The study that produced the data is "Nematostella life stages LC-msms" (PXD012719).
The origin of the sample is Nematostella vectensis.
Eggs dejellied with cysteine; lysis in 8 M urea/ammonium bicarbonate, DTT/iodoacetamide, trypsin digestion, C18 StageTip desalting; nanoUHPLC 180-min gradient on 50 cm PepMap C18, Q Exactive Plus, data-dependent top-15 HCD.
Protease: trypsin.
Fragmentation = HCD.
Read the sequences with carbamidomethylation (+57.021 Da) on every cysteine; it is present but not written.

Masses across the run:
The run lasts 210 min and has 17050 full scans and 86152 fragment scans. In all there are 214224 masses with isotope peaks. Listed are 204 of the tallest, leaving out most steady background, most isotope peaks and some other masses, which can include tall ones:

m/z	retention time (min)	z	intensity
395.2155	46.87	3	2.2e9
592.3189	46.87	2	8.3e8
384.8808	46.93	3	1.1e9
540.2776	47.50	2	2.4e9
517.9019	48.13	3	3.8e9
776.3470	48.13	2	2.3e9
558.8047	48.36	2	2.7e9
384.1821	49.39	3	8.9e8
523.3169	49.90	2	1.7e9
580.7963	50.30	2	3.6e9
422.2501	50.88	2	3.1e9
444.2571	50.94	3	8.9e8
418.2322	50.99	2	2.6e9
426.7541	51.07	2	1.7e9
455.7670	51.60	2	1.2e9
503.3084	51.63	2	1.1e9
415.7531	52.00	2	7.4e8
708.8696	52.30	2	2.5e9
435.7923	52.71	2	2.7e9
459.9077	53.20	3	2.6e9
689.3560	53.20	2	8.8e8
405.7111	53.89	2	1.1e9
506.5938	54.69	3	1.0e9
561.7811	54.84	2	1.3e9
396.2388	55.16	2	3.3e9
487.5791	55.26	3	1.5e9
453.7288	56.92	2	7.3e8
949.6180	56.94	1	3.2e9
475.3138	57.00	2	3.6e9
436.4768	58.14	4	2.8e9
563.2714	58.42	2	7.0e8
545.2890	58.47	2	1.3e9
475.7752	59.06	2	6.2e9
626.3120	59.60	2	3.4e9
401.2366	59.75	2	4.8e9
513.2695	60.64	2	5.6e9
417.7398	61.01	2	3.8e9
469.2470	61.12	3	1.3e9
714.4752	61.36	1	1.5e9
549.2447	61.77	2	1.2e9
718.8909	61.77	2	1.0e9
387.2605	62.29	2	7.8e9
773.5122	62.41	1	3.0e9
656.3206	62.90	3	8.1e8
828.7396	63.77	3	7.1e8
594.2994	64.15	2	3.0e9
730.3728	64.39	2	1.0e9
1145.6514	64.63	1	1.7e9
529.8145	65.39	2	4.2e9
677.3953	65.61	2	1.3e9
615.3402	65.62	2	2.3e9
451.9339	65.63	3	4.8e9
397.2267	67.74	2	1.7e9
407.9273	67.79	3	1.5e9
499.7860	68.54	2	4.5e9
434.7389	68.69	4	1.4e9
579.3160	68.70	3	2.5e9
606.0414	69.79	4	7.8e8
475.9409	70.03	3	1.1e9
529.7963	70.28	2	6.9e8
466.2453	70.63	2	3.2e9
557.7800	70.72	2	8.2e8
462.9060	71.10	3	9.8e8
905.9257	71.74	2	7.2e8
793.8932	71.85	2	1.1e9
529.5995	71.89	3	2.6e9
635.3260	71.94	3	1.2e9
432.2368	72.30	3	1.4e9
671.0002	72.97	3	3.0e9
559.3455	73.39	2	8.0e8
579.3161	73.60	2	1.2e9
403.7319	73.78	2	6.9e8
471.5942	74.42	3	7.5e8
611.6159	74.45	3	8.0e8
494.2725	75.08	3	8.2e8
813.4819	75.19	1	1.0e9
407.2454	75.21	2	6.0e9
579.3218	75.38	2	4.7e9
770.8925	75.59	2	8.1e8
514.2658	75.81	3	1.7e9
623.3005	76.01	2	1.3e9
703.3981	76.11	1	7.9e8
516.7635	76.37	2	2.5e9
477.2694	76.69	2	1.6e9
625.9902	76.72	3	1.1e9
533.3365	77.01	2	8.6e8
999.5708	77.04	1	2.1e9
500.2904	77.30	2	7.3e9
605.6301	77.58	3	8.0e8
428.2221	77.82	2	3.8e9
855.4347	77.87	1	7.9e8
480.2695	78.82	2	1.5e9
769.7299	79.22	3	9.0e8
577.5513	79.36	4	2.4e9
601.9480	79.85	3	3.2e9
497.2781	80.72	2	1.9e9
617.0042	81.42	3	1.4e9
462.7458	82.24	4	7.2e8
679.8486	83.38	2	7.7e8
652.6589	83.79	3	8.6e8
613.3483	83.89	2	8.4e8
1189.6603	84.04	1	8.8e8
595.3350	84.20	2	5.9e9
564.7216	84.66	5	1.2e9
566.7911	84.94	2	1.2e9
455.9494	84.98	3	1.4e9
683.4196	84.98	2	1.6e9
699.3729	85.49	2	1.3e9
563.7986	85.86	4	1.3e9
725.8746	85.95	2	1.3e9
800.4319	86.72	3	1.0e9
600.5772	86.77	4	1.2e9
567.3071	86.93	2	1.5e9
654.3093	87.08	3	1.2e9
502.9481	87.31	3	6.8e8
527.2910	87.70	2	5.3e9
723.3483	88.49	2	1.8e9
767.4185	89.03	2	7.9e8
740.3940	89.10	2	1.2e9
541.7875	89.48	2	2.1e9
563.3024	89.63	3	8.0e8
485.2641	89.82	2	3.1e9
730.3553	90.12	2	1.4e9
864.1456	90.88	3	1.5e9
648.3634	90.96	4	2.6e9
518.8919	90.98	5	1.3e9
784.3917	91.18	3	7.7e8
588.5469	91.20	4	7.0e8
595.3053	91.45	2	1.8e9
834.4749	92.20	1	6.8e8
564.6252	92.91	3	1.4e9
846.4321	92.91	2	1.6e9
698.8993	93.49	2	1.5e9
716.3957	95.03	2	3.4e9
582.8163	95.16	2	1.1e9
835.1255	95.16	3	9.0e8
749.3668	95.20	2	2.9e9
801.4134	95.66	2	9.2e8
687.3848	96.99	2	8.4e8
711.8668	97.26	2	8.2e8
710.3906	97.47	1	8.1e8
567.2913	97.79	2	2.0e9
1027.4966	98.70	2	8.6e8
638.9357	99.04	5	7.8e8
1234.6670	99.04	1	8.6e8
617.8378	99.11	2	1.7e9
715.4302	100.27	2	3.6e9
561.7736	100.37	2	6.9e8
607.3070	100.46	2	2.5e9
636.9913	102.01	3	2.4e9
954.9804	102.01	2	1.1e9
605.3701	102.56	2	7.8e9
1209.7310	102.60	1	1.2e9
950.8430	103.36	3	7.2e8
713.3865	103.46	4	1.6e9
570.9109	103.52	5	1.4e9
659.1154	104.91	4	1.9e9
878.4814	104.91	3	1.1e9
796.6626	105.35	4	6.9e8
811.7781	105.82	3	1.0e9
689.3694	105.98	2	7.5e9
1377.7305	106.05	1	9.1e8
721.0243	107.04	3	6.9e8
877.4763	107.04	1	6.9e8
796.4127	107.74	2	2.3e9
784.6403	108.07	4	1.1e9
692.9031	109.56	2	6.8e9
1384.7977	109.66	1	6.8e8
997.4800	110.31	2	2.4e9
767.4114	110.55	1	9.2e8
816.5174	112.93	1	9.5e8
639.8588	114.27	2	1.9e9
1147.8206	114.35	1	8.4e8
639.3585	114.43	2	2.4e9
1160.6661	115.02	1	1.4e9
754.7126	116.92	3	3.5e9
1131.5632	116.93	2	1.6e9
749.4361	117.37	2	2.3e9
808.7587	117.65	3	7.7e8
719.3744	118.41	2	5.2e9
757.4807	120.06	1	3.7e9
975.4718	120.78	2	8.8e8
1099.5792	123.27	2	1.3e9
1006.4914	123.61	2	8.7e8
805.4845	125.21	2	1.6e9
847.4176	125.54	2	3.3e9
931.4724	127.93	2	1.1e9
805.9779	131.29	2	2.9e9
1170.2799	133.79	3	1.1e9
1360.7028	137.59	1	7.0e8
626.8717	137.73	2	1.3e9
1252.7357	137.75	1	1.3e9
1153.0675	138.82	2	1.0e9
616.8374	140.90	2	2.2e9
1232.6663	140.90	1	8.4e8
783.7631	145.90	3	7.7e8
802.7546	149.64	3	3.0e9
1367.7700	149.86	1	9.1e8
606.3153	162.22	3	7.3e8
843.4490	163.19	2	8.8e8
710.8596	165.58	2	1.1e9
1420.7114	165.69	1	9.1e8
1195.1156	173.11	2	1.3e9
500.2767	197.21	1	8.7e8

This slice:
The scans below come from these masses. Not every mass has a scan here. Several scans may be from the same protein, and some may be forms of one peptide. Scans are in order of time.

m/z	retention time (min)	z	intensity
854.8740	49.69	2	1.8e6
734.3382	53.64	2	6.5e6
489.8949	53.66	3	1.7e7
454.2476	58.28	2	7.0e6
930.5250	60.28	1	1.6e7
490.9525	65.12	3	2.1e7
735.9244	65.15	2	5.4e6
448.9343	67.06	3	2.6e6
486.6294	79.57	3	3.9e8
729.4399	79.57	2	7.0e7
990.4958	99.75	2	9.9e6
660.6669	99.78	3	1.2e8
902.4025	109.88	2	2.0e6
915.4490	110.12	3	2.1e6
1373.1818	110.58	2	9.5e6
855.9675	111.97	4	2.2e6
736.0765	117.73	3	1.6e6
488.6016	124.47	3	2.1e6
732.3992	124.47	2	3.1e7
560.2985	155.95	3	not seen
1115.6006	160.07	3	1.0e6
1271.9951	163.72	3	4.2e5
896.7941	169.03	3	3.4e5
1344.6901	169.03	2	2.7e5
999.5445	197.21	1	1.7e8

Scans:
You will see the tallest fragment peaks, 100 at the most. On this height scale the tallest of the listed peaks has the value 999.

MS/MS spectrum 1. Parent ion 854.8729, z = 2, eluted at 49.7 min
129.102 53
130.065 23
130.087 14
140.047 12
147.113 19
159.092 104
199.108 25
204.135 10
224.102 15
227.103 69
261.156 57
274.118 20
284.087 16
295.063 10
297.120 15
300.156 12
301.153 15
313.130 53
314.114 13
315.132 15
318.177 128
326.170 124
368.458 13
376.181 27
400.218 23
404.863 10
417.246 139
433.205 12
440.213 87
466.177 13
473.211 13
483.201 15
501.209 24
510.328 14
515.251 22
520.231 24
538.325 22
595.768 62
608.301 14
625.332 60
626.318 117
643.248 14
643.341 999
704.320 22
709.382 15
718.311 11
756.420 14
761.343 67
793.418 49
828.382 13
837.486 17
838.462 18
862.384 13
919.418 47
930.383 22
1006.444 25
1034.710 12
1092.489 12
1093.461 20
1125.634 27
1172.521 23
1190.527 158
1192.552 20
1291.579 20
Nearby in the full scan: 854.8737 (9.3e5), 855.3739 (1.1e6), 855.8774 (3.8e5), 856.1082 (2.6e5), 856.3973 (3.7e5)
Proposed peptide: WSGSTPSSGTGPSSGN(deam)GGK [very high, 99%]
Assigned peaks: 147.113 y1 +K, 204.135 y2 +G, 261.156 y3 +G, 376.181 y4 +N(deam), 433.205 y5 +G, 520.231 y6 +S, 704.320 y8 +PS, 761.343 y9 +G, 862.384 y10 +T, 919.418 y11 +G, 1006.444 y12 +S, 1093.461 y13 +S, 1190.527 y14 +P, 595.768 y14(2+), 1291.579 y15 +T, 718.311 y17(2+) +GS, 274.118 b2 +WS, 129.102 y1-H2O, 130.087 y1-NH3, 1172.521 y14-H2O, 313.130 b3-H2O, 501.209 b5-H2O, 930.383 b10-H2O, 159.092 W immonium

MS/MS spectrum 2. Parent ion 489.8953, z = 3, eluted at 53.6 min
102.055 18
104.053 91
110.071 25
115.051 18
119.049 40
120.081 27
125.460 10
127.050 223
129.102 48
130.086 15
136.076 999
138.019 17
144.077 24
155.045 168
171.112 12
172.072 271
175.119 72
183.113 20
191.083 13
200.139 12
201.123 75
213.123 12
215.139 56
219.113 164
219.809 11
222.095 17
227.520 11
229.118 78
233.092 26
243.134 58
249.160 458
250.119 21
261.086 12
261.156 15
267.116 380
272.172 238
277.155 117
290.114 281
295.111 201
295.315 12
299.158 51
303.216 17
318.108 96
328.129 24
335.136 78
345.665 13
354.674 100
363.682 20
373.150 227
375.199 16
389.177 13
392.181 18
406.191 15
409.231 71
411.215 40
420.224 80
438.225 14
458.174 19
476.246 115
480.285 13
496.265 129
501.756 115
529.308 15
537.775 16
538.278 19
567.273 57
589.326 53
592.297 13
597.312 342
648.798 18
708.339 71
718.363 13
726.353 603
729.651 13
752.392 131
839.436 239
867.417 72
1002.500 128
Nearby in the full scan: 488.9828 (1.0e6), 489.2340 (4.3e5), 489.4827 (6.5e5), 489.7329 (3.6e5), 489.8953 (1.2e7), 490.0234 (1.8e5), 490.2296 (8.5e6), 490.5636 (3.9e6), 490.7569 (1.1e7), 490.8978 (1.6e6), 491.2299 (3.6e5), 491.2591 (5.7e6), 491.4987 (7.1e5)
Proposed peptide: GNYMYIETSHPR [very high, 99%]
Assigned peaks: 175.119 y1 +R, 272.172 y2 +P, 409.231 y3 +H, 496.265 y4 +S, 597.312 y5 +T, 299.158 y5(2+), 726.353 y6 +E, 363.682 y6(2+), 839.436 y7 +I, 420.224 y7(2+), 1002.500 y8 +Y, 501.756 y8(2+), 567.273 y9(2+) +M, 648.798 y10(2+) +Y, 172.072 b2 +GN, 335.136 b3 +Y, 708.339 y6-H2O, 354.674 y6-H2O(2+), 411.215 y7-H2O(2+), 155.045 b2-NH3, 318.108 b3-NH3, 144.077 a2, 215.139 int(IE-CO), 243.134 int(IE), 249.160 int(YI-CO), 267.116 int(YM-CO), 277.155 int(YI), 295.111 int(YM), 458.174 int(YMY), 102.055 E immonium, 104.053 M immonium, 110.071 H immonium, 136.076 Y immonium

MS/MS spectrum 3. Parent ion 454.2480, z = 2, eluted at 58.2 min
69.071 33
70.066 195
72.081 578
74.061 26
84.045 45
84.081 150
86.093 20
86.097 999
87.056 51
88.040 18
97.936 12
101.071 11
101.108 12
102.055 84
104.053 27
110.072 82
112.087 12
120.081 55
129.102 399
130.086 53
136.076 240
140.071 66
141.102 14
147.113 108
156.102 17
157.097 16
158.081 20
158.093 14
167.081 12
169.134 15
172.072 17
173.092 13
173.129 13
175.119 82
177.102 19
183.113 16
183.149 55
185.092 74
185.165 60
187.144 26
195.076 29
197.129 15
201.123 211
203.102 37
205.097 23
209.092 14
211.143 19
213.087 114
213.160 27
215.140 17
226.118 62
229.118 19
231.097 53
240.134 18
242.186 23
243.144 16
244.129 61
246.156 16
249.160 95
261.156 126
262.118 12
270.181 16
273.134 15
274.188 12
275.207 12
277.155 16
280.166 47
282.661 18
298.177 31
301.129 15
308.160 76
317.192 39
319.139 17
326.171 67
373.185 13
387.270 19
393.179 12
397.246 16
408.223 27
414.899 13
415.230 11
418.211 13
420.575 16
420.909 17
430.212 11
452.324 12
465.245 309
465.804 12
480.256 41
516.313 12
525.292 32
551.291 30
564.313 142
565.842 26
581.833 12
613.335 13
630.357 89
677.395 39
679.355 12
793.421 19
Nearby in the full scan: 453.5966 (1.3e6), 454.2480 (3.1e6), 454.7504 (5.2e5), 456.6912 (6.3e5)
Proposed peptide: ETIVGFNK [very high, 99%]
Assigned peaks: 147.113 y1 +K, 261.156 y2 +N, 408.223 y3 +F, 465.245 y4 +G, 564.313 y5 +V, 282.661 y5(2+), 677.395 y6 +I, 231.097 b2 +ET, 129.102 y1-H2O, 130.086 y1-NH3, 243.144 y2-H2O, 244.129 y2-NH3, 213.087 b2-H2O, 326.171 b3-H2O, 102.055 a1, 203.102 a2, 157.097 int(VG), 177.102 int(GF-CO), 185.165 int(IV-CO), 187.144 int(TI-CO), 197.129 int(TI-H2O), 205.097 int(GF), 213.160 int(IV), 215.140 int(TI), 262.118 int(FN), 270.181 int(IVG), 319.139 int(GFN), 418.211 int(VGFN), 72.081 V immonium, 74.061 T immonium, 84.045 E-H2O immonium, 84.081 K-NH3 immonium, 86.097 L/I immonium, 87.056 N immonium, 101.108 K immonium, 120.081 F immonium

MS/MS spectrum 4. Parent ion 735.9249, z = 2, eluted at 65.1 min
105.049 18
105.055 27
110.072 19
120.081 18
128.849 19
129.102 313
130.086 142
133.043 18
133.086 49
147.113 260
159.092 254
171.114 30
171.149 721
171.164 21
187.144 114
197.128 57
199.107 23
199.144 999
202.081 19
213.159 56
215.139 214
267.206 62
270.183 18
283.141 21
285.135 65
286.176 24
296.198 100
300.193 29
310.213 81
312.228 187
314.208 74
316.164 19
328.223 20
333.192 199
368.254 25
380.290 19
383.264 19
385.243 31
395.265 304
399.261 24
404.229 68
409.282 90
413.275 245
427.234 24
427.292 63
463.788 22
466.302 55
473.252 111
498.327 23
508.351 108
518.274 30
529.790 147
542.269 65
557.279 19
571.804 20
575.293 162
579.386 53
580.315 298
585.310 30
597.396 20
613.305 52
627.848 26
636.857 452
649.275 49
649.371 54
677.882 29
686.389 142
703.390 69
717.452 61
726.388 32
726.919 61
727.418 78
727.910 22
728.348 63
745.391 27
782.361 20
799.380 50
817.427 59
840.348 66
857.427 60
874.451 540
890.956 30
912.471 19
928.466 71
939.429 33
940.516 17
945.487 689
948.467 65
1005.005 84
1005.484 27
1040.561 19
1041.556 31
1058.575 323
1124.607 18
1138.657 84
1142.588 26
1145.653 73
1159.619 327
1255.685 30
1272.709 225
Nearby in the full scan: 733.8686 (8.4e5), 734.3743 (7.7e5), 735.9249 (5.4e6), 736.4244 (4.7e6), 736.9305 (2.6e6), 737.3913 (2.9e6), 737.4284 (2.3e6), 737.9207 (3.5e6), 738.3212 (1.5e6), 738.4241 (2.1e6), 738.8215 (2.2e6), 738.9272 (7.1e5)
Proposed peptide: VVLTLAGNKGNAWK [very high, 99%]
Assigned peaks: 147.113 y1 +K, 333.192 y2 +W, 404.229 y3 +A, 518.274 y4 +N, 575.293 y5 +G, 703.390 y6 +K, 817.427 y7 +N, 874.451 y8 +G, 945.487 y9 +A, 473.252 y9(2+), 1058.575 y10 +L, 529.790 y10(2+), 1159.619 y11 +T, 580.315 y11(2+), 1272.709 y12 +L, 636.857 y12(2+), 686.389 y13(2+) +V, 199.144 b2 +VV, 312.228 b3 +L, 413.275 b4 +T, 597.396 b6 +LA, 1138.657 b12, 129.102 y1-H2O, 130.086 y1-NH3, 316.164 y2-NH3, 857.427 y8-NH3, 928.466 y9-NH3, 1142.588 y11-NH3, 571.804 y11-NH3(2+), 1255.685 y12-NH3, 627.848 y12-H2O(2+), 677.882 y13-NH3(2+), 395.265 b4-H2O, 508.351 b5-H2O, 579.386 b6-H2O, 171.149 a2, 726.919 prec-H2O(2+), 187.144 int(LT-CO), 197.128 int(LT-H2O), 213.159 int(VL), 215.139 int(LT), 286.176 int(TLA), 296.198 int(VLT-H2O), 310.213 int(LTL-H2O), 314.208 int(VLT), 328.223 int(LTL), 399.261 int(LTLA), 427.292 int(VLTL), 159.092 W immonium, 727.418 prec-H2O(2+) isotope

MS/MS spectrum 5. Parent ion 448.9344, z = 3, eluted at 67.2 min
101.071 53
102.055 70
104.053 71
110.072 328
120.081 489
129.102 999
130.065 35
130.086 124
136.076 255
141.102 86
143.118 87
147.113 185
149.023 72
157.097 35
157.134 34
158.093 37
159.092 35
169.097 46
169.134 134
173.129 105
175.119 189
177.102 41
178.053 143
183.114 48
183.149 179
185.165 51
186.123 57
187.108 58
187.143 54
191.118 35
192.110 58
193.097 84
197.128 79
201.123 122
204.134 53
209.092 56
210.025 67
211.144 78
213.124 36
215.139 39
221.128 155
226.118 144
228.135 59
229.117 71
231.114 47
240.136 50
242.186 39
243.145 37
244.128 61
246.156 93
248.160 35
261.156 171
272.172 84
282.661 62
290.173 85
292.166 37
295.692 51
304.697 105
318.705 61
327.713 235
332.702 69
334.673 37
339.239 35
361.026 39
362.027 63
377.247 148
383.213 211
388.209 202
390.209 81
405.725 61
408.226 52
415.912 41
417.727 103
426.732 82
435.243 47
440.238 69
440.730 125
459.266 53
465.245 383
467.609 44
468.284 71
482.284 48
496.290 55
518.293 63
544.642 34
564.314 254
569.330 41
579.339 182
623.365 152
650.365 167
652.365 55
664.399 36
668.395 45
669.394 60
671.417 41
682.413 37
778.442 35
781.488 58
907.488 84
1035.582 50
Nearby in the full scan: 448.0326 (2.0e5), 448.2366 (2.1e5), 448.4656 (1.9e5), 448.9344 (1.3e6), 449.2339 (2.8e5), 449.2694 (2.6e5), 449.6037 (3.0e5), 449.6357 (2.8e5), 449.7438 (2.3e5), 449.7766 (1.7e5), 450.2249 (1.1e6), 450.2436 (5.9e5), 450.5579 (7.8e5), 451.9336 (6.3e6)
Compared with scan 3, this peptide measures about 437.30 Da heavier. Recurring here: scan 3's y1, y2, y3, y4, y5 and y5(2+). Shifted by that mass: scan 3's b2 to 668.395 (b6 here).
Proposed peptide: VPLKETIVGFNK [very high, 99%]
Assigned peaks: 147.113 y1 +K, 261.156 y2 +N, 408.226 y3 +F, 465.245 y4 +G, 564.314 y5 +V, 282.661 y5(2+), 778.442 y7 +TI, 907.488 y8 +E, 1035.582 y9 +K, 518.293 y9(2+), 623.365 y11(2+) +PL, 415.912 y11(3+), 197.128 b2 +VP, 668.395 b6, 781.488 b7 +I, 129.102 y1-H2O, 130.086 y1-NH3, 243.145 y2-H2O, 244.128 y2-NH3, 211.144 b4-NH3(2+), 169.134 a2, 339.239 int(PLK), 468.284 int(PLKE), 569.330 int(PLKET), 682.413 int(PLKETI), 102.055 E immonium, 120.081 F immonium

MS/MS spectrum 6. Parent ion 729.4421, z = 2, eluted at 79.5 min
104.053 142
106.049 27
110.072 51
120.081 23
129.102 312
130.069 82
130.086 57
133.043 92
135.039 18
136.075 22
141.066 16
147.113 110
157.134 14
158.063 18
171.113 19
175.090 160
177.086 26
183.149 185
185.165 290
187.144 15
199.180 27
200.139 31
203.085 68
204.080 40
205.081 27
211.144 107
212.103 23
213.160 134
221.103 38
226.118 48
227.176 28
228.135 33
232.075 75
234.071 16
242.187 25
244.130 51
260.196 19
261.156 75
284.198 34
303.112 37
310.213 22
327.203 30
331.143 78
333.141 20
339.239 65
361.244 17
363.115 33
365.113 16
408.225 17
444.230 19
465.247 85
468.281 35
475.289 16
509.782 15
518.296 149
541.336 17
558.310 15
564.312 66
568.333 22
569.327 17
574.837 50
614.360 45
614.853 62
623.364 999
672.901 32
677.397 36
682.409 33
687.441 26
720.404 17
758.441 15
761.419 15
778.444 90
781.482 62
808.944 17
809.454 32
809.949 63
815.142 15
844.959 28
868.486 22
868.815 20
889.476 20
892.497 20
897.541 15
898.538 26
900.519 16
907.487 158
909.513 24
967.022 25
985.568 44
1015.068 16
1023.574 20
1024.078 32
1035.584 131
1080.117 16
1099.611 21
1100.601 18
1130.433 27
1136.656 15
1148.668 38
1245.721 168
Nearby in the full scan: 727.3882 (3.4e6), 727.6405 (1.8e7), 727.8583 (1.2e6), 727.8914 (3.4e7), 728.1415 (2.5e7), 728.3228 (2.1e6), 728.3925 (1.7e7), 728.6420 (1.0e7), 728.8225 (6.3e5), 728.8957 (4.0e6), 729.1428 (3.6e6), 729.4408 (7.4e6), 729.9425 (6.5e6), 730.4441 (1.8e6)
Compared with scan 5, the neutral mass is about 113.09 Da heavier. Recurring here: scan 5's y3, y4, y5, y7, y8, y9, y9(2+) and y11(2+). Moved by the same mass: scan 5's b2 to 310.213 (b3 here), b6 to 781.482 (b7 here).
Proposed peptide: LVPLKETIVGFNK [very high, 99%]
Assigned peaks: 147.113 y1 +K, 261.156 y2 +N, 408.225 y3 +F, 465.247 y4 +G, 564.312 y5 +V, 677.397 y6 +I, 778.444 y7 +T, 907.487 y8 +E, 1035.584 y9 +K, 518.296 y9(2+), 1148.668 y10 +L, 574.837 y10(2+), 1245.721 y11 +P, 623.364 y11(2+), 672.901 y12(2+) +V, 213.160 b2 +LV, 310.213 b3 +P, 781.482 b7, 129.102 y1-H2O, 130.086 y1-NH3, 244.130 y2-NH3, 761.419 y7-NH3, 889.476 y8-H2O, 509.782 y9-NH3(2+), 614.360 y11-H2O(2+), 614.853 y11-NH3(2+), 185.165 a2, 183.149 int(PL-CO), 211.144 int(PL), 242.187 int(LK), 339.239 int(PLK), 468.281 int(PLKE), 569.327 int(PLKET), 682.409 int(PLKETI), 120.081 F immonium

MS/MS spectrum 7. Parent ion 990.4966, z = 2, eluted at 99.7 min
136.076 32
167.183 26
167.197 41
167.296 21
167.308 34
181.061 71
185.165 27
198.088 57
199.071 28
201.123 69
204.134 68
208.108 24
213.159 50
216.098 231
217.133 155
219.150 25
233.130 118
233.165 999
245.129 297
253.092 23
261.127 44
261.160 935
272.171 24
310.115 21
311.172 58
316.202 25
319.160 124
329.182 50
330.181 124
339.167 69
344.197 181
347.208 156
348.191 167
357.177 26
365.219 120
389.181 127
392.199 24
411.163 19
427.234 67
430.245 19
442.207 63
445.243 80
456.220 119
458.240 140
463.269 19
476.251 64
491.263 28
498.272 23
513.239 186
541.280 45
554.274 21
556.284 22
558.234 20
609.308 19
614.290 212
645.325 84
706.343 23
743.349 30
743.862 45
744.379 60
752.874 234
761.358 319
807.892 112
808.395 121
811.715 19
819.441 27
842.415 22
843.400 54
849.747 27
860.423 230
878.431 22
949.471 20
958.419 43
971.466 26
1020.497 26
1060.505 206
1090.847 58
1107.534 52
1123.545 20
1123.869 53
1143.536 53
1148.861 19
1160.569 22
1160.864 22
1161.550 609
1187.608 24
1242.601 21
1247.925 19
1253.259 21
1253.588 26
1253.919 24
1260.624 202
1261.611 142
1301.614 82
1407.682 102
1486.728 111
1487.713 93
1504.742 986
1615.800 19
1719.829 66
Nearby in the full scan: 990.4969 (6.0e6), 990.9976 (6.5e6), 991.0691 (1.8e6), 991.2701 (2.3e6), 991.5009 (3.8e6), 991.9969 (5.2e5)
Proposed peptide: FLSQPFVTAEVFTGHDGK [very high, 99%]
Assigned peaks: 204.134 y2 +GK, 319.160 y3 +D, 456.220 y4 +H, 513.239 y5 +G, 614.290 y6 +T, 761.358 y7 +F, 860.423 y8 +V, 1060.505 y10 +AE, 1161.550 y11 +T, 1260.624 y12 +V, 1407.682 y13 +F, 1504.742 y14 +P, 752.874 y14(2+), 1719.829 y16 +SQ, 261.160 b2 +FL, 348.191 b3 +S, 476.251 b4 +Q, 819.441 b7 +PFV, 743.349 y7-H2O, 842.415 y8-H2O, 843.400 y8-NH3, 971.466 y9-H2O, 1143.536 y11-H2O, 1242.601 y12-H2O, 1486.728 y14-H2O, 1487.713 y14-NH3, 743.862 y14-H2O(2+), 807.892 y15-H2O(2+), 808.395 y15-NH3(2+), 330.181 b3-H2O, 458.240 b4-H2O, 233.165 a2, 198.088 int(SQ-H2O), 201.123 int(LS), 216.098 int(SQ), 217.133 int(PF-CO), 245.129 int(PF), 253.092 int(HD), 310.115 int(GHD), 311.172 int(LSQ-H2O), 329.182 int(LSQ), 344.197 int(PFV), 411.163 int(TGHD), 445.243 int(PFVT), 645.325 int(PFVTAE)

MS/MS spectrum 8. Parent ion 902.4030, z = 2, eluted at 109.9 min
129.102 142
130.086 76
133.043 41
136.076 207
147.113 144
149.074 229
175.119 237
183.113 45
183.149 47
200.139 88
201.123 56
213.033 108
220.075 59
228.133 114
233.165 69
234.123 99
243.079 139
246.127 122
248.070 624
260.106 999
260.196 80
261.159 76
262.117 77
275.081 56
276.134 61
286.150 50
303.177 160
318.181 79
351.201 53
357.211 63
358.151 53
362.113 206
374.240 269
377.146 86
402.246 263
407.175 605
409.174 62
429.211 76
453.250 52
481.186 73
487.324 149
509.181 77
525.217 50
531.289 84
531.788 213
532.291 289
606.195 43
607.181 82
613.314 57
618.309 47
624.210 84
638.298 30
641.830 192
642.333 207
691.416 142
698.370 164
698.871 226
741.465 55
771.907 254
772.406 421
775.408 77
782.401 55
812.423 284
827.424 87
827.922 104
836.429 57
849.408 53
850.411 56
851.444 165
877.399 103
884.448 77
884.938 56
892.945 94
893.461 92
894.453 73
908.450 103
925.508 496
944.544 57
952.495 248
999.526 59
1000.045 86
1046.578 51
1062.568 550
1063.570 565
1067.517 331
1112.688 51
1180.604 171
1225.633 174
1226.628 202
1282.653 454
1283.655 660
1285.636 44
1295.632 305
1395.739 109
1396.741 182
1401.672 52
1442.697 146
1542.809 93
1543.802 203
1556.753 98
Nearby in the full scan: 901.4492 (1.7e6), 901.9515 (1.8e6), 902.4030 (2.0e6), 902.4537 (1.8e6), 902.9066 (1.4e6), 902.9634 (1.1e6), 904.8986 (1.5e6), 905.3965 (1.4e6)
Proposed peptide: SCNFDLDTCGFINLK [very high, 99%]
Assigned peaks: 147.113 y1 +K, 260.196 y2 +L, 374.240 y3 +N, 487.324 y4 +I, 691.416 y6 +GF, 851.444 y7 +C, 952.495 y8 +T, 1067.517 y9 +D, 1180.604 y10 +L, 1295.632 y11 +D, 1442.697 y12 +F, 1556.753 y13 +N, 248.070 b2 +SC, 362.113 b3 +N, 509.181 b4 +F, 624.210 b5 +D, 129.102 y1-H2O, 130.086 y1-NH3, 357.211 y3-NH3, 606.195 b5-H2O, 607.181 b5-NH3, 220.075 a2, 481.186 a4, 318.181 int(GFI), 377.146 int(NFD), 133.043 C(cam) immonium

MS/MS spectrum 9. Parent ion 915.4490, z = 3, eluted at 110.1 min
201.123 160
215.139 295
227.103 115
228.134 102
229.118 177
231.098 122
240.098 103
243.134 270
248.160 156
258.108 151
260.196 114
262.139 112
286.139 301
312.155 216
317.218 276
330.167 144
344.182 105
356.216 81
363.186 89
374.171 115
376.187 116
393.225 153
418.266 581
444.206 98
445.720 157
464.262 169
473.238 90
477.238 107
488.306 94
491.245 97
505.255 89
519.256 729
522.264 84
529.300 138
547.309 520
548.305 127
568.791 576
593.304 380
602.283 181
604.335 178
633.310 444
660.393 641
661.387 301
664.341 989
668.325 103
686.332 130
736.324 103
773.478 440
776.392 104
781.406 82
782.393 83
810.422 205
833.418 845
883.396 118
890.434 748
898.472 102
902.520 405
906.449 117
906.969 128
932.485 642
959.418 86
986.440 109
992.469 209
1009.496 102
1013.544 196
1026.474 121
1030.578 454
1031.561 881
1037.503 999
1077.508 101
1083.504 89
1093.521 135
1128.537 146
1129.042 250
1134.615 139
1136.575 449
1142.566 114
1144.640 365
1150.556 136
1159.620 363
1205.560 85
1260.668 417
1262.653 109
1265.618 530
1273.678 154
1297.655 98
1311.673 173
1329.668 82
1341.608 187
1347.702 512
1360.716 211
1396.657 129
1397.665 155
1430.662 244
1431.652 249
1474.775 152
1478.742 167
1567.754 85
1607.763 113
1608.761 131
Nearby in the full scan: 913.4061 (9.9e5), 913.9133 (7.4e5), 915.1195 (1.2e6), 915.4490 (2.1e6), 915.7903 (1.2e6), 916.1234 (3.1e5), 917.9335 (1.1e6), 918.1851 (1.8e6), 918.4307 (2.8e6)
Proposed peptide: AAIHAEAPEFVEMSTEQEILETGIK as its M+1 isotope [high, 90%]
Assigned peaks: 260.196 y2 +IK, 317.218 y3 +G, 418.266 y4 +T, 547.309 y5 +E, 660.393 y6 +L, 773.478 y7 +I, 902.520 y8 +E, 1030.578 y9 +Q, 1159.620 y10 +E, 1260.668 y11 +T, 1347.702 y12 +S, 1478.742 y13 +M, 393.225 b4, 464.262 b5 +A, 593.304 b6 +E, 664.341 b7 +A, 890.434 b9 +PE, 445.720 b9(2+), 1037.503 b10 +F, 519.256 b10(2+), 1136.575 b11 +V, 568.791 b11(2+), 1265.618 b12 +E, 633.310 b12(2+), 1396.657 b13 +M, 201.123 y4-NH3(2+), 529.300 y5-H2O, 1013.544 y9-NH3, 1205.560 b22-NH3(2+), 215.139 int(EI-CO), 227.103 int(PE), 229.118 int(VE), 231.098 int(TE), 240.098 int(EQ-H2O), 243.134 int(EI), 258.108 int(EQ), 344.182 int(LET), 356.216 int(EIL), 374.171 int(PEF), 376.187 int(EFV), 473.238 int(PEFV), 602.283 int(PEFVE), 1397.665 b13 isotope

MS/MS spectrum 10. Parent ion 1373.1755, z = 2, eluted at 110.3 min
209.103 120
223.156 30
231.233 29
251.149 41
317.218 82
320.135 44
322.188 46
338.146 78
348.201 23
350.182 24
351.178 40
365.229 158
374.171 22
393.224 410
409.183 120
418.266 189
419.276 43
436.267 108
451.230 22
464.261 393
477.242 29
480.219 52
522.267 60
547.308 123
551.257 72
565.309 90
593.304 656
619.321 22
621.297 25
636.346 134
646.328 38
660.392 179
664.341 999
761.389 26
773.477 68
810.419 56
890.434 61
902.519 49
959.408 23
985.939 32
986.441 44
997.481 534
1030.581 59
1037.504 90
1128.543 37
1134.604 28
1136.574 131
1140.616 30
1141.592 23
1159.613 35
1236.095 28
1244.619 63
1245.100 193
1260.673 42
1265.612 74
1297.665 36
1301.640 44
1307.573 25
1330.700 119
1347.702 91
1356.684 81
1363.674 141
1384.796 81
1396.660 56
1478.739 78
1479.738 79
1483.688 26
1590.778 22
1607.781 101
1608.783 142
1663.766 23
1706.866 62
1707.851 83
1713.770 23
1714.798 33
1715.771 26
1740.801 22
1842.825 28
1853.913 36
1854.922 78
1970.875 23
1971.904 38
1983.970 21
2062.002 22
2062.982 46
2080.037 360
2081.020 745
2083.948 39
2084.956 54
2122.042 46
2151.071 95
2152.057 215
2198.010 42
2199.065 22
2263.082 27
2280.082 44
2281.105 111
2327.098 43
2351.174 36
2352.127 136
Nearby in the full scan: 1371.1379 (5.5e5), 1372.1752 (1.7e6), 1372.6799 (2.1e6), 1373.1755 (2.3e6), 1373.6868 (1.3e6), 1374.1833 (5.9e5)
Proposed peptide: AAIHAEAPEFVEMSTEQEILETGIK as its M+2 isotope [very high, 99%]
Assigned peaks: 317.218 y3 +GIK, 418.266 y4 +T, 547.308 y5 +E, 660.392 y6 +L, 773.477 y7 +I, 902.519 y8 +E, 1030.581 y9 +Q, 1159.613 y10 +E, 1260.673 y11 +T, 1347.702 y12 +S, 1478.739 y13 +M, 1607.781 y14 +E, 1706.866 y15 +V, 1853.913 y16 +F, 2080.037 y18 +PE, 2151.071 y19 +A, 2280.082 y20 +E, 393.224 b4, 464.261 b5 +A, 593.304 b6 +E, 664.341 b7 +A, 761.389 b8 +P, 890.434 b9 +E, 1037.504 b10 +F, 1136.574 b11 +V, 1265.612 b12 +E, 1396.660 b13 +M, 1483.688 b14 +S, 1713.770 b16 +TE, 1970.875 b18 +QE, 985.939 b18(2+), 2083.948 b19 +I, 2062.002 y18-H2O, 2062.982 y18-NH3, 2263.082 y20-NH3, 1236.095 y22-NH3(2+), 646.328 b7-H2O, 365.229 a4, 436.267 a5, 565.309 a6, 636.346 a7, 1363.674 prec-NH3(2+), 209.103 int(HA), 223.156 int(IH-CO), 251.149 int(IH), 320.135 int(HAE-H2O), 322.188 int(AIH), 338.146 int(HAE), 374.171 int(PEF), 409.183 int(HAEA), 451.230 int(IHAE), 986.441 b18(2+) isotope, 1479.738 y13 isotope, 1608.783 y14 isotope, 1854.922 y16 isotope, 2084.956 b19 isotope, 2152.057 y19 isotope

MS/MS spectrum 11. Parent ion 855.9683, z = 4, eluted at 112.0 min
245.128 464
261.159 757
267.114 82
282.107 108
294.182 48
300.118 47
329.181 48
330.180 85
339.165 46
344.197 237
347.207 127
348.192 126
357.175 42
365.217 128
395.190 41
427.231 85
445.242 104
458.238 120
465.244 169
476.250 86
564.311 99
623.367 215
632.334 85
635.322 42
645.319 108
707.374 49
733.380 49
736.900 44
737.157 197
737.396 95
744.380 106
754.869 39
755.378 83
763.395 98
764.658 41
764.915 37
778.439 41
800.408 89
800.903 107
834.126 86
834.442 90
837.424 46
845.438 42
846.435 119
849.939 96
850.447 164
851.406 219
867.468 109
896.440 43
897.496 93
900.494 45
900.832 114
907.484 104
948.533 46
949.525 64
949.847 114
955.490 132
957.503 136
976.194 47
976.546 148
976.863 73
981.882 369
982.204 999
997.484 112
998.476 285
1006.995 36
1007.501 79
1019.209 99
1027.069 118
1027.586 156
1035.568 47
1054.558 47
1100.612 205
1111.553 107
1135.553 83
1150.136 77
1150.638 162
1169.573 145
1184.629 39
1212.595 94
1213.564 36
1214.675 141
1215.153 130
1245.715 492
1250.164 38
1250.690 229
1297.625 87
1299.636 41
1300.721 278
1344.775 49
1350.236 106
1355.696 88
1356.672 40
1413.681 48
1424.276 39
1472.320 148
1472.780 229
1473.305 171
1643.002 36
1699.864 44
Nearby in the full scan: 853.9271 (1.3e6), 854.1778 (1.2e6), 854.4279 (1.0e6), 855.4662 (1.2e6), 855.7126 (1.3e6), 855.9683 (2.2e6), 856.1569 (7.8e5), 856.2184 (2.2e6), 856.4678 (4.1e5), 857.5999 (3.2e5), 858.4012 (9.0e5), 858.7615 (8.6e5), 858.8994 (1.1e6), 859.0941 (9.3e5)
Proposed peptide: FLSQPFVTAEVFTGHDGKLVPLKETIVGFNK as its M+2 isotope [high, 95%]
Assigned peaks: 465.244 y4, 564.311 y5 +V, 778.439 y7 +TI, 907.484 y8 +E, 1035.568 y9 +K, 1245.715 y11 +PL, 623.367 y11(2+), 1344.775 y12 +V, 1643.002 y15 +GKL, 976.546 y18(2+) +GHD, 1027.069 y19(2+) +T, 1100.612 y20(2+) +F, 1150.136 y21(2+) +V, 1214.675 y22(2+) +E, 1250.164 y23(2+) +A, 1300.721 y24(2+) +T, 867.468 y24(3+), 1350.236 y25(2+) +V, 900.494 y25(3+), 949.525 y26(3+) +F, 1472.320 y27(2+) +P, 981.882 y27(3+), 261.159 b2 +FL, 348.192 b3 +S, 476.250 b4 +Q, 445.242 y8-H2O(2+), 330.180 b3-H2O, 458.238 b4-H2O, 329.181 int(LSQ), 344.197 int(PFV), 645.319 int(PFVTAE), 900.832 y25(3+) isotope, 1150.638 y21(2+) isotope

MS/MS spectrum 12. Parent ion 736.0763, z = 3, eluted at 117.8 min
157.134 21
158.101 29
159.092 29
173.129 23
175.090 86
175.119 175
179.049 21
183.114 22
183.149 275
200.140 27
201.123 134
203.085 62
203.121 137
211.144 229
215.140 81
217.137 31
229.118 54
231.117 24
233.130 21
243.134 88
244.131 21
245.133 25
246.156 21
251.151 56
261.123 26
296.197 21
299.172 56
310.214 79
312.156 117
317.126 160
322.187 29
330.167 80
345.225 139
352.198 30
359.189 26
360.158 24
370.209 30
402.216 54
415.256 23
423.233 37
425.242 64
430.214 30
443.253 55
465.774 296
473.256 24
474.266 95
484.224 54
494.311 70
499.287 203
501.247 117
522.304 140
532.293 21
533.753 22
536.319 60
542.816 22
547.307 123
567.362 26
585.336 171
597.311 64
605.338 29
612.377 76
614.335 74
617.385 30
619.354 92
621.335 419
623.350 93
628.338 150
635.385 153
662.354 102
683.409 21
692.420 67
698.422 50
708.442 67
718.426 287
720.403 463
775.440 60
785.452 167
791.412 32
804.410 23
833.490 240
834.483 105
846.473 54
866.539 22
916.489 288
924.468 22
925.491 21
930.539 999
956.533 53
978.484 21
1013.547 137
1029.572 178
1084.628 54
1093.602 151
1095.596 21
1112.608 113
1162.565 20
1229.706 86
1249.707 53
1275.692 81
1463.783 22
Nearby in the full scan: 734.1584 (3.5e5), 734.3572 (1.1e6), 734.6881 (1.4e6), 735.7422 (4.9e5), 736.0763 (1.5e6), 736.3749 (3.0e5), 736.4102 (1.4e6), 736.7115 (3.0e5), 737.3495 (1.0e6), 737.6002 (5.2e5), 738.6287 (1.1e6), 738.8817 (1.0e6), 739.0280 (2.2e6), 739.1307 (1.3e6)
Proposed peptide: MANIAIKDVGVYPLVFEGIR as its M+1 isotope [very high, 99%]
Assigned peaks: 175.119 y1 +R, 345.225 y3 +GI, 474.266 y4 +E, 621.335 y5 +F, 720.403 y6 +V, 833.490 y7 +L, 930.539 y8 +P, 465.774 y8(2+), 1093.602 y9 +Y, 547.307 y9(2+), 1249.707 y11 +GV, 1463.783 y13 +DV, 203.085 b2 +MA, 317.126 b3 +N, 430.214 b4 +I, 501.247 b5 +A, 614.335 b6 +I, 956.533 b9 +KDV, 1013.547 b10 +G, 1112.608 b11 +V, 1275.692 b12 +Y, 352.198 y6-NH3(2+), 484.224 b5-NH3, 597.311 b6-NH3, 1095.596 b11-NH3, 175.090 a2, 402.216 a4, 473.256 a5, 183.149 int(PL-CO), 211.144 int(PL), 233.130 int(YP-CO), 244.131 int(KD), 261.123 int(YP), 299.172 int(ANI), 310.214 int(PLV), 370.209 int(ANIA)

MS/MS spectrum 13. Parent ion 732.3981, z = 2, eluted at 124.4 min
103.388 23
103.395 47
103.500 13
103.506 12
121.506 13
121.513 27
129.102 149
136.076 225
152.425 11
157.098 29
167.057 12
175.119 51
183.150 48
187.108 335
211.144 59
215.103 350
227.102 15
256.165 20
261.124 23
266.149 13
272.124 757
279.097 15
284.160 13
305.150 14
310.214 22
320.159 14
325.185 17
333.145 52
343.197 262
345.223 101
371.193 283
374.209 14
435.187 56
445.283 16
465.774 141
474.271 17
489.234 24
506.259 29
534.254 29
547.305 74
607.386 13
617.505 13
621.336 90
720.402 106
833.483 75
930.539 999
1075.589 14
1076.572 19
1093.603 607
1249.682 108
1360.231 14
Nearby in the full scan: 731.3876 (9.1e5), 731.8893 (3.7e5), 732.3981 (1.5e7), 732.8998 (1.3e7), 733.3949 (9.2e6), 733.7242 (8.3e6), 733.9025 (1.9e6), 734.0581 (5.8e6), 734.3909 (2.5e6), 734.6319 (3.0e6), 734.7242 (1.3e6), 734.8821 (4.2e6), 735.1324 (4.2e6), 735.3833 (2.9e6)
Proposed peptide: DVGVYPLVFEGIR [very high, 99%]
Assigned peaks: 175.119 y1 +R, 345.223 y3 +GI, 474.271 y4 +E, 621.336 y5 +F, 720.402 y6 +V, 833.483 y7 +L, 930.539 y8 +P, 465.774 y8(2+), 1093.603 y9 +Y, 547.305 y9(2+), 1249.682 y11 +GV, 215.103 b2 +DV, 272.124 b3 +G, 371.193 b4 +V, 534.254 b5 +Y, 1075.589 y9-H2O, 1076.572 y9-NH3, 187.108 a2, 343.197 a4, 506.259 a5, 129.102 int(VG-CO), 157.098 int(VG), 183.150 int(PL-CO), 211.144 int(PL), 256.165 int(VGV), 261.124 int(YP), 310.214 int(PLV), 320.159 int(GVY), 374.209 int(YPL), 136.076 Y immonium

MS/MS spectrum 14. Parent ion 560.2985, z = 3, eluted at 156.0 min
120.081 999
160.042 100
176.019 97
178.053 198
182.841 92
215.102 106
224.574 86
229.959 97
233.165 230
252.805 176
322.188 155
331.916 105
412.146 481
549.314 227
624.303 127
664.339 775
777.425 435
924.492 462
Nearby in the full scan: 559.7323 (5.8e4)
Proposed peptide: EGQDVLLFIDNIFR [high, 90%]
Assigned peaks: 322.188 y2 +FR, 549.314 y4 +NI, 664.339 y5 +D, 777.425 y6 +I, 924.492 y7 +F, 412.146 b4-H2O, 624.303 b6-H2O, 215.102 int(DV), 120.081 F immonium

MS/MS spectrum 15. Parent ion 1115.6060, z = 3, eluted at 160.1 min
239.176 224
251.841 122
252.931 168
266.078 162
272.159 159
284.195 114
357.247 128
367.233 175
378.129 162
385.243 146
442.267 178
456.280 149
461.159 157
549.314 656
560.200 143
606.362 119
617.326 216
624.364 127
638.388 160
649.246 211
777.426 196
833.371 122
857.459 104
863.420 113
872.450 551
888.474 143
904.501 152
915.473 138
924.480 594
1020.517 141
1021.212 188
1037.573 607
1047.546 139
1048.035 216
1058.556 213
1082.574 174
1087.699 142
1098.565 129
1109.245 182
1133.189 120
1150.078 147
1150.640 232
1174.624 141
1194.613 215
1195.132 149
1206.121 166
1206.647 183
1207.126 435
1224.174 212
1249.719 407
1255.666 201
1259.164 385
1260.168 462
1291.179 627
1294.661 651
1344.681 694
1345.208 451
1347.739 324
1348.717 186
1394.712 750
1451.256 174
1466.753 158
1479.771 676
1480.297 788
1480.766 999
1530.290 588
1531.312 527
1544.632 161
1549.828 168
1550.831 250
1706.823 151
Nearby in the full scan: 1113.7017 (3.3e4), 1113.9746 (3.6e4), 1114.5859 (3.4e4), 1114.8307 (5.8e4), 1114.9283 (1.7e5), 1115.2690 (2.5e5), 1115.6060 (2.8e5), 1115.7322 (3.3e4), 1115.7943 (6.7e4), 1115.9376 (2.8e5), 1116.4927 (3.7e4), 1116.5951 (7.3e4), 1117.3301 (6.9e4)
Proposed peptide: VALTGLTVAEYFRDKEGQDVLLFIDNIFR as its M+2 isotope [high, 90%]
Assigned peaks: 549.314 y4, 777.426 y6 +ID, 924.480 y7 +F, 1037.573 y8 +L, 1150.640 y9 +L, 1249.719 y10 +V, 1549.828 y13 +GQD, 1194.613 y19(2+), 1259.164 y20(2+) +E, 1294.661 y21(2+) +A, 1394.712 y23(2+) +TV, 1451.256 y24(2+) +L, 1479.771 y25(2+) +G, 1530.290 y26(2+) +T, 284.195 b3 +VAL, 385.243 b4 +T, 442.267 b5 +G, 1047.546 b19(2+), 1347.739 y11-NH3, 367.233 b4-H2O, 638.388 b7-H2O, 888.474 b16-H2O(2+), 357.247 a4, 1109.245 prec-NH3(3+), 272.159 int(LTG), 1550.831 y13 isotope

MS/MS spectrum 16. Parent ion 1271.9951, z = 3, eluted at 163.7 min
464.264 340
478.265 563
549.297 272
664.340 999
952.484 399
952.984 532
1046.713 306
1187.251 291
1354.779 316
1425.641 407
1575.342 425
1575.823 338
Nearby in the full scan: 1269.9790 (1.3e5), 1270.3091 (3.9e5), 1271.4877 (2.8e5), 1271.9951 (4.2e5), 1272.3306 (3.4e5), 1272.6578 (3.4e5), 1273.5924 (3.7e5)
Proposed peptide: AAIHAEAPEFVEMSTEQEILETGIKVVDLLAPYAK as its M+1 isotope [low, 60%] or something unlisted [low, 40%]
Assigned peaks: 478.265 y4, 549.297 y5 +A, 1575.342 y28(2+), 464.264 b5, 664.340 b7 +EA

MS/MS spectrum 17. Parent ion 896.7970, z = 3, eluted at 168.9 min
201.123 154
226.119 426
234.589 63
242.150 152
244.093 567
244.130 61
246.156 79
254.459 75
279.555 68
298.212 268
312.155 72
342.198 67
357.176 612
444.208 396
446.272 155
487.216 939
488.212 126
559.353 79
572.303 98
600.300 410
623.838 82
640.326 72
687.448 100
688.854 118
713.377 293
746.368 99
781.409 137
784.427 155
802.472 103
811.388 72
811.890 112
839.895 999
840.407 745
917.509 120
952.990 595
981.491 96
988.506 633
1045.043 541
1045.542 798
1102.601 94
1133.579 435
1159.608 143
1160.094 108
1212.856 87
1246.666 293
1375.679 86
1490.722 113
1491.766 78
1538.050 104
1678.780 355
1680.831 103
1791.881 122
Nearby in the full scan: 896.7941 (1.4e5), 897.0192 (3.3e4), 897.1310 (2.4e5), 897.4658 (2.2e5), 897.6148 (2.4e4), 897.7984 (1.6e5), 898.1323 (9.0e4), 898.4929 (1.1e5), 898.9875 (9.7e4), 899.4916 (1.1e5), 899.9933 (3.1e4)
Proposed peptide: (carb)-SLQDIIAILGMDELSEDDKLTVAR [high, 85%] or something unlisted [very low, 15%]
Assigned peaks: 246.156 y2 +AR, 446.272 y4 +TV, 559.353 y5 +L, 687.448 y6 +K, 802.472 y7 +D, 917.509 y8 +D, 1133.579 y10 +SE, 1246.666 y11 +L, 623.838 y11(2+), 1375.679 y12 +E, 1490.722 y13 +D, 811.388 y14(2+) +M, 1678.780 y15 +G, 839.895 y15(2+), 1791.881 y16 +L, 952.990 y17(2+) +I, 988.506 y18(2+) +A, 1045.043 y19(2+) +I, 244.130 b2 +(carb)-SL, 487.216 b4 +QD, 600.300 b5 +I, 713.377 b6 +I, 784.427 b7 +A, 226.119 b2-H2O, 572.303 a5, 201.123 int(LS), 242.150 int(LQ), 244.093 int(QD), 298.212 int(IIA), 357.176 int(LQD), 811.890 y14(2+) isotope, 1045.542 y19(2+) isotope

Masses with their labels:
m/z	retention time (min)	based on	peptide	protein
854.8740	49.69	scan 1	WSGSTPSSGTGPSSGN(deam)GGK	MAM domain-containing protein (A7S5N4)
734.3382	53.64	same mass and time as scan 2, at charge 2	GNYMYIETSHPR	MAM domain-containing protein (A7S5N4)
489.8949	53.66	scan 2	GNYMYIETSHPR	MAM domain-containing protein (A7S5N4)
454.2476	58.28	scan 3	ETIVGFNK	ATP synthase subunit beta (A7SPP0)
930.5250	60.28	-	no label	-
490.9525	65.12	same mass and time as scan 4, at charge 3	VVLTLAGNKGNAWK	MAM domain-containing protein (A7S5N4)
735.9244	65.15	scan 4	VVLTLAGNKGNAWK	MAM domain-containing protein (A7S5N4)
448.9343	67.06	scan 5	VPLKETIVGFNK	ATP synthase subunit beta (A7SPP0)
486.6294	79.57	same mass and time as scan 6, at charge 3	LVPLKETIVGFNK	ATP synthase subunit beta (A7SPP0)
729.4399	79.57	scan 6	LVPLKETIVGFNK	ATP synthase subunit beta (A7SPP0)
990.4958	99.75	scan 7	FLSQPFVTAEVFTGHDGK	ATP synthase subunit beta (A7SPP0)
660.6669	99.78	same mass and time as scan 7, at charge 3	FLSQPFVTAEVFTGHDGK	ATP synthase subunit beta (A7SPP0)
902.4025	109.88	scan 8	SCNFDLDTCGFINLK	MAM domain-containing protein (A7S5N4)
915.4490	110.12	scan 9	AAIHAEAPEFVEMSTEQEILETGIK as its M+1 isotope	ATP synthase subunit beta (A7SPP0)
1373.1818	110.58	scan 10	AAIHAEAPEFVEMSTEQEILETGIK as its M+2 isotope	ATP synthase subunit beta (A7SPP0)
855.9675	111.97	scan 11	FLSQPFVTAEVFTGHDGKLVPLKETIVGFNK as its M+2 isotope	ATP synthase subunit beta (A7SPP0)
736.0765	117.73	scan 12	MANIAIKDVGVYPLVFEGIR as its M+1 isotope	MAM domain-containing protein (A7S5N4)
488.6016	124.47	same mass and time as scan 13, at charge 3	DVGVYPLVFEGIR	MAM domain-containing protein (A7S5N4)
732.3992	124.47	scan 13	DVGVYPLVFEGIR	MAM domain-containing protein (A7S5N4)
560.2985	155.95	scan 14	EGQDVLLFIDNIFR	ATP synthase subunit beta (A7SPP0)
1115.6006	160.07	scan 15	VALTGLTVAEYFRDKEGQDVLLFIDNIFR as its M+2 isotope	ATP synthase subunit beta (A7SPP0)
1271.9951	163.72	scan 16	AAIHAEAPEFVEMSTEQEILETGIKVVDLLAPYAK as its M+1 isotope (uncertain)	ATP synthase subunit beta (A7SPP0), if the peptide is right
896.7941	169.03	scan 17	(carb)-SLQDIIAILGMDELSEDDKLTVAR	ATP synthase subunit beta (A7SPP0)
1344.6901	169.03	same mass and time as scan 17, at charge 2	(carb)-SLQDIIAILGMDELSEDDKLTVAR	ATP synthase subunit beta (A7SPP0)
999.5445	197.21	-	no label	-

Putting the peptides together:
- Scans 1, 2, 4, 8, 12 and 13: 6 peptides of MAM domain-containing protein (NEMVEDRAFT_v1g207188, A7S5N4). These scans cover residues 89-103, 112-142 and 185-218 of its 245 residues.
- Scans 3, 5, 6, 7, 9, 10, 11, 14, 15 and 17: 9 peptides of ATP synthase subunit beta (NEMVEDRAFT_v1g230667, A7SPP0). These scans cover residues 52-76, 170-198, 321-344 and 351-381 of its 416 residues. Scan 16 may belong here too.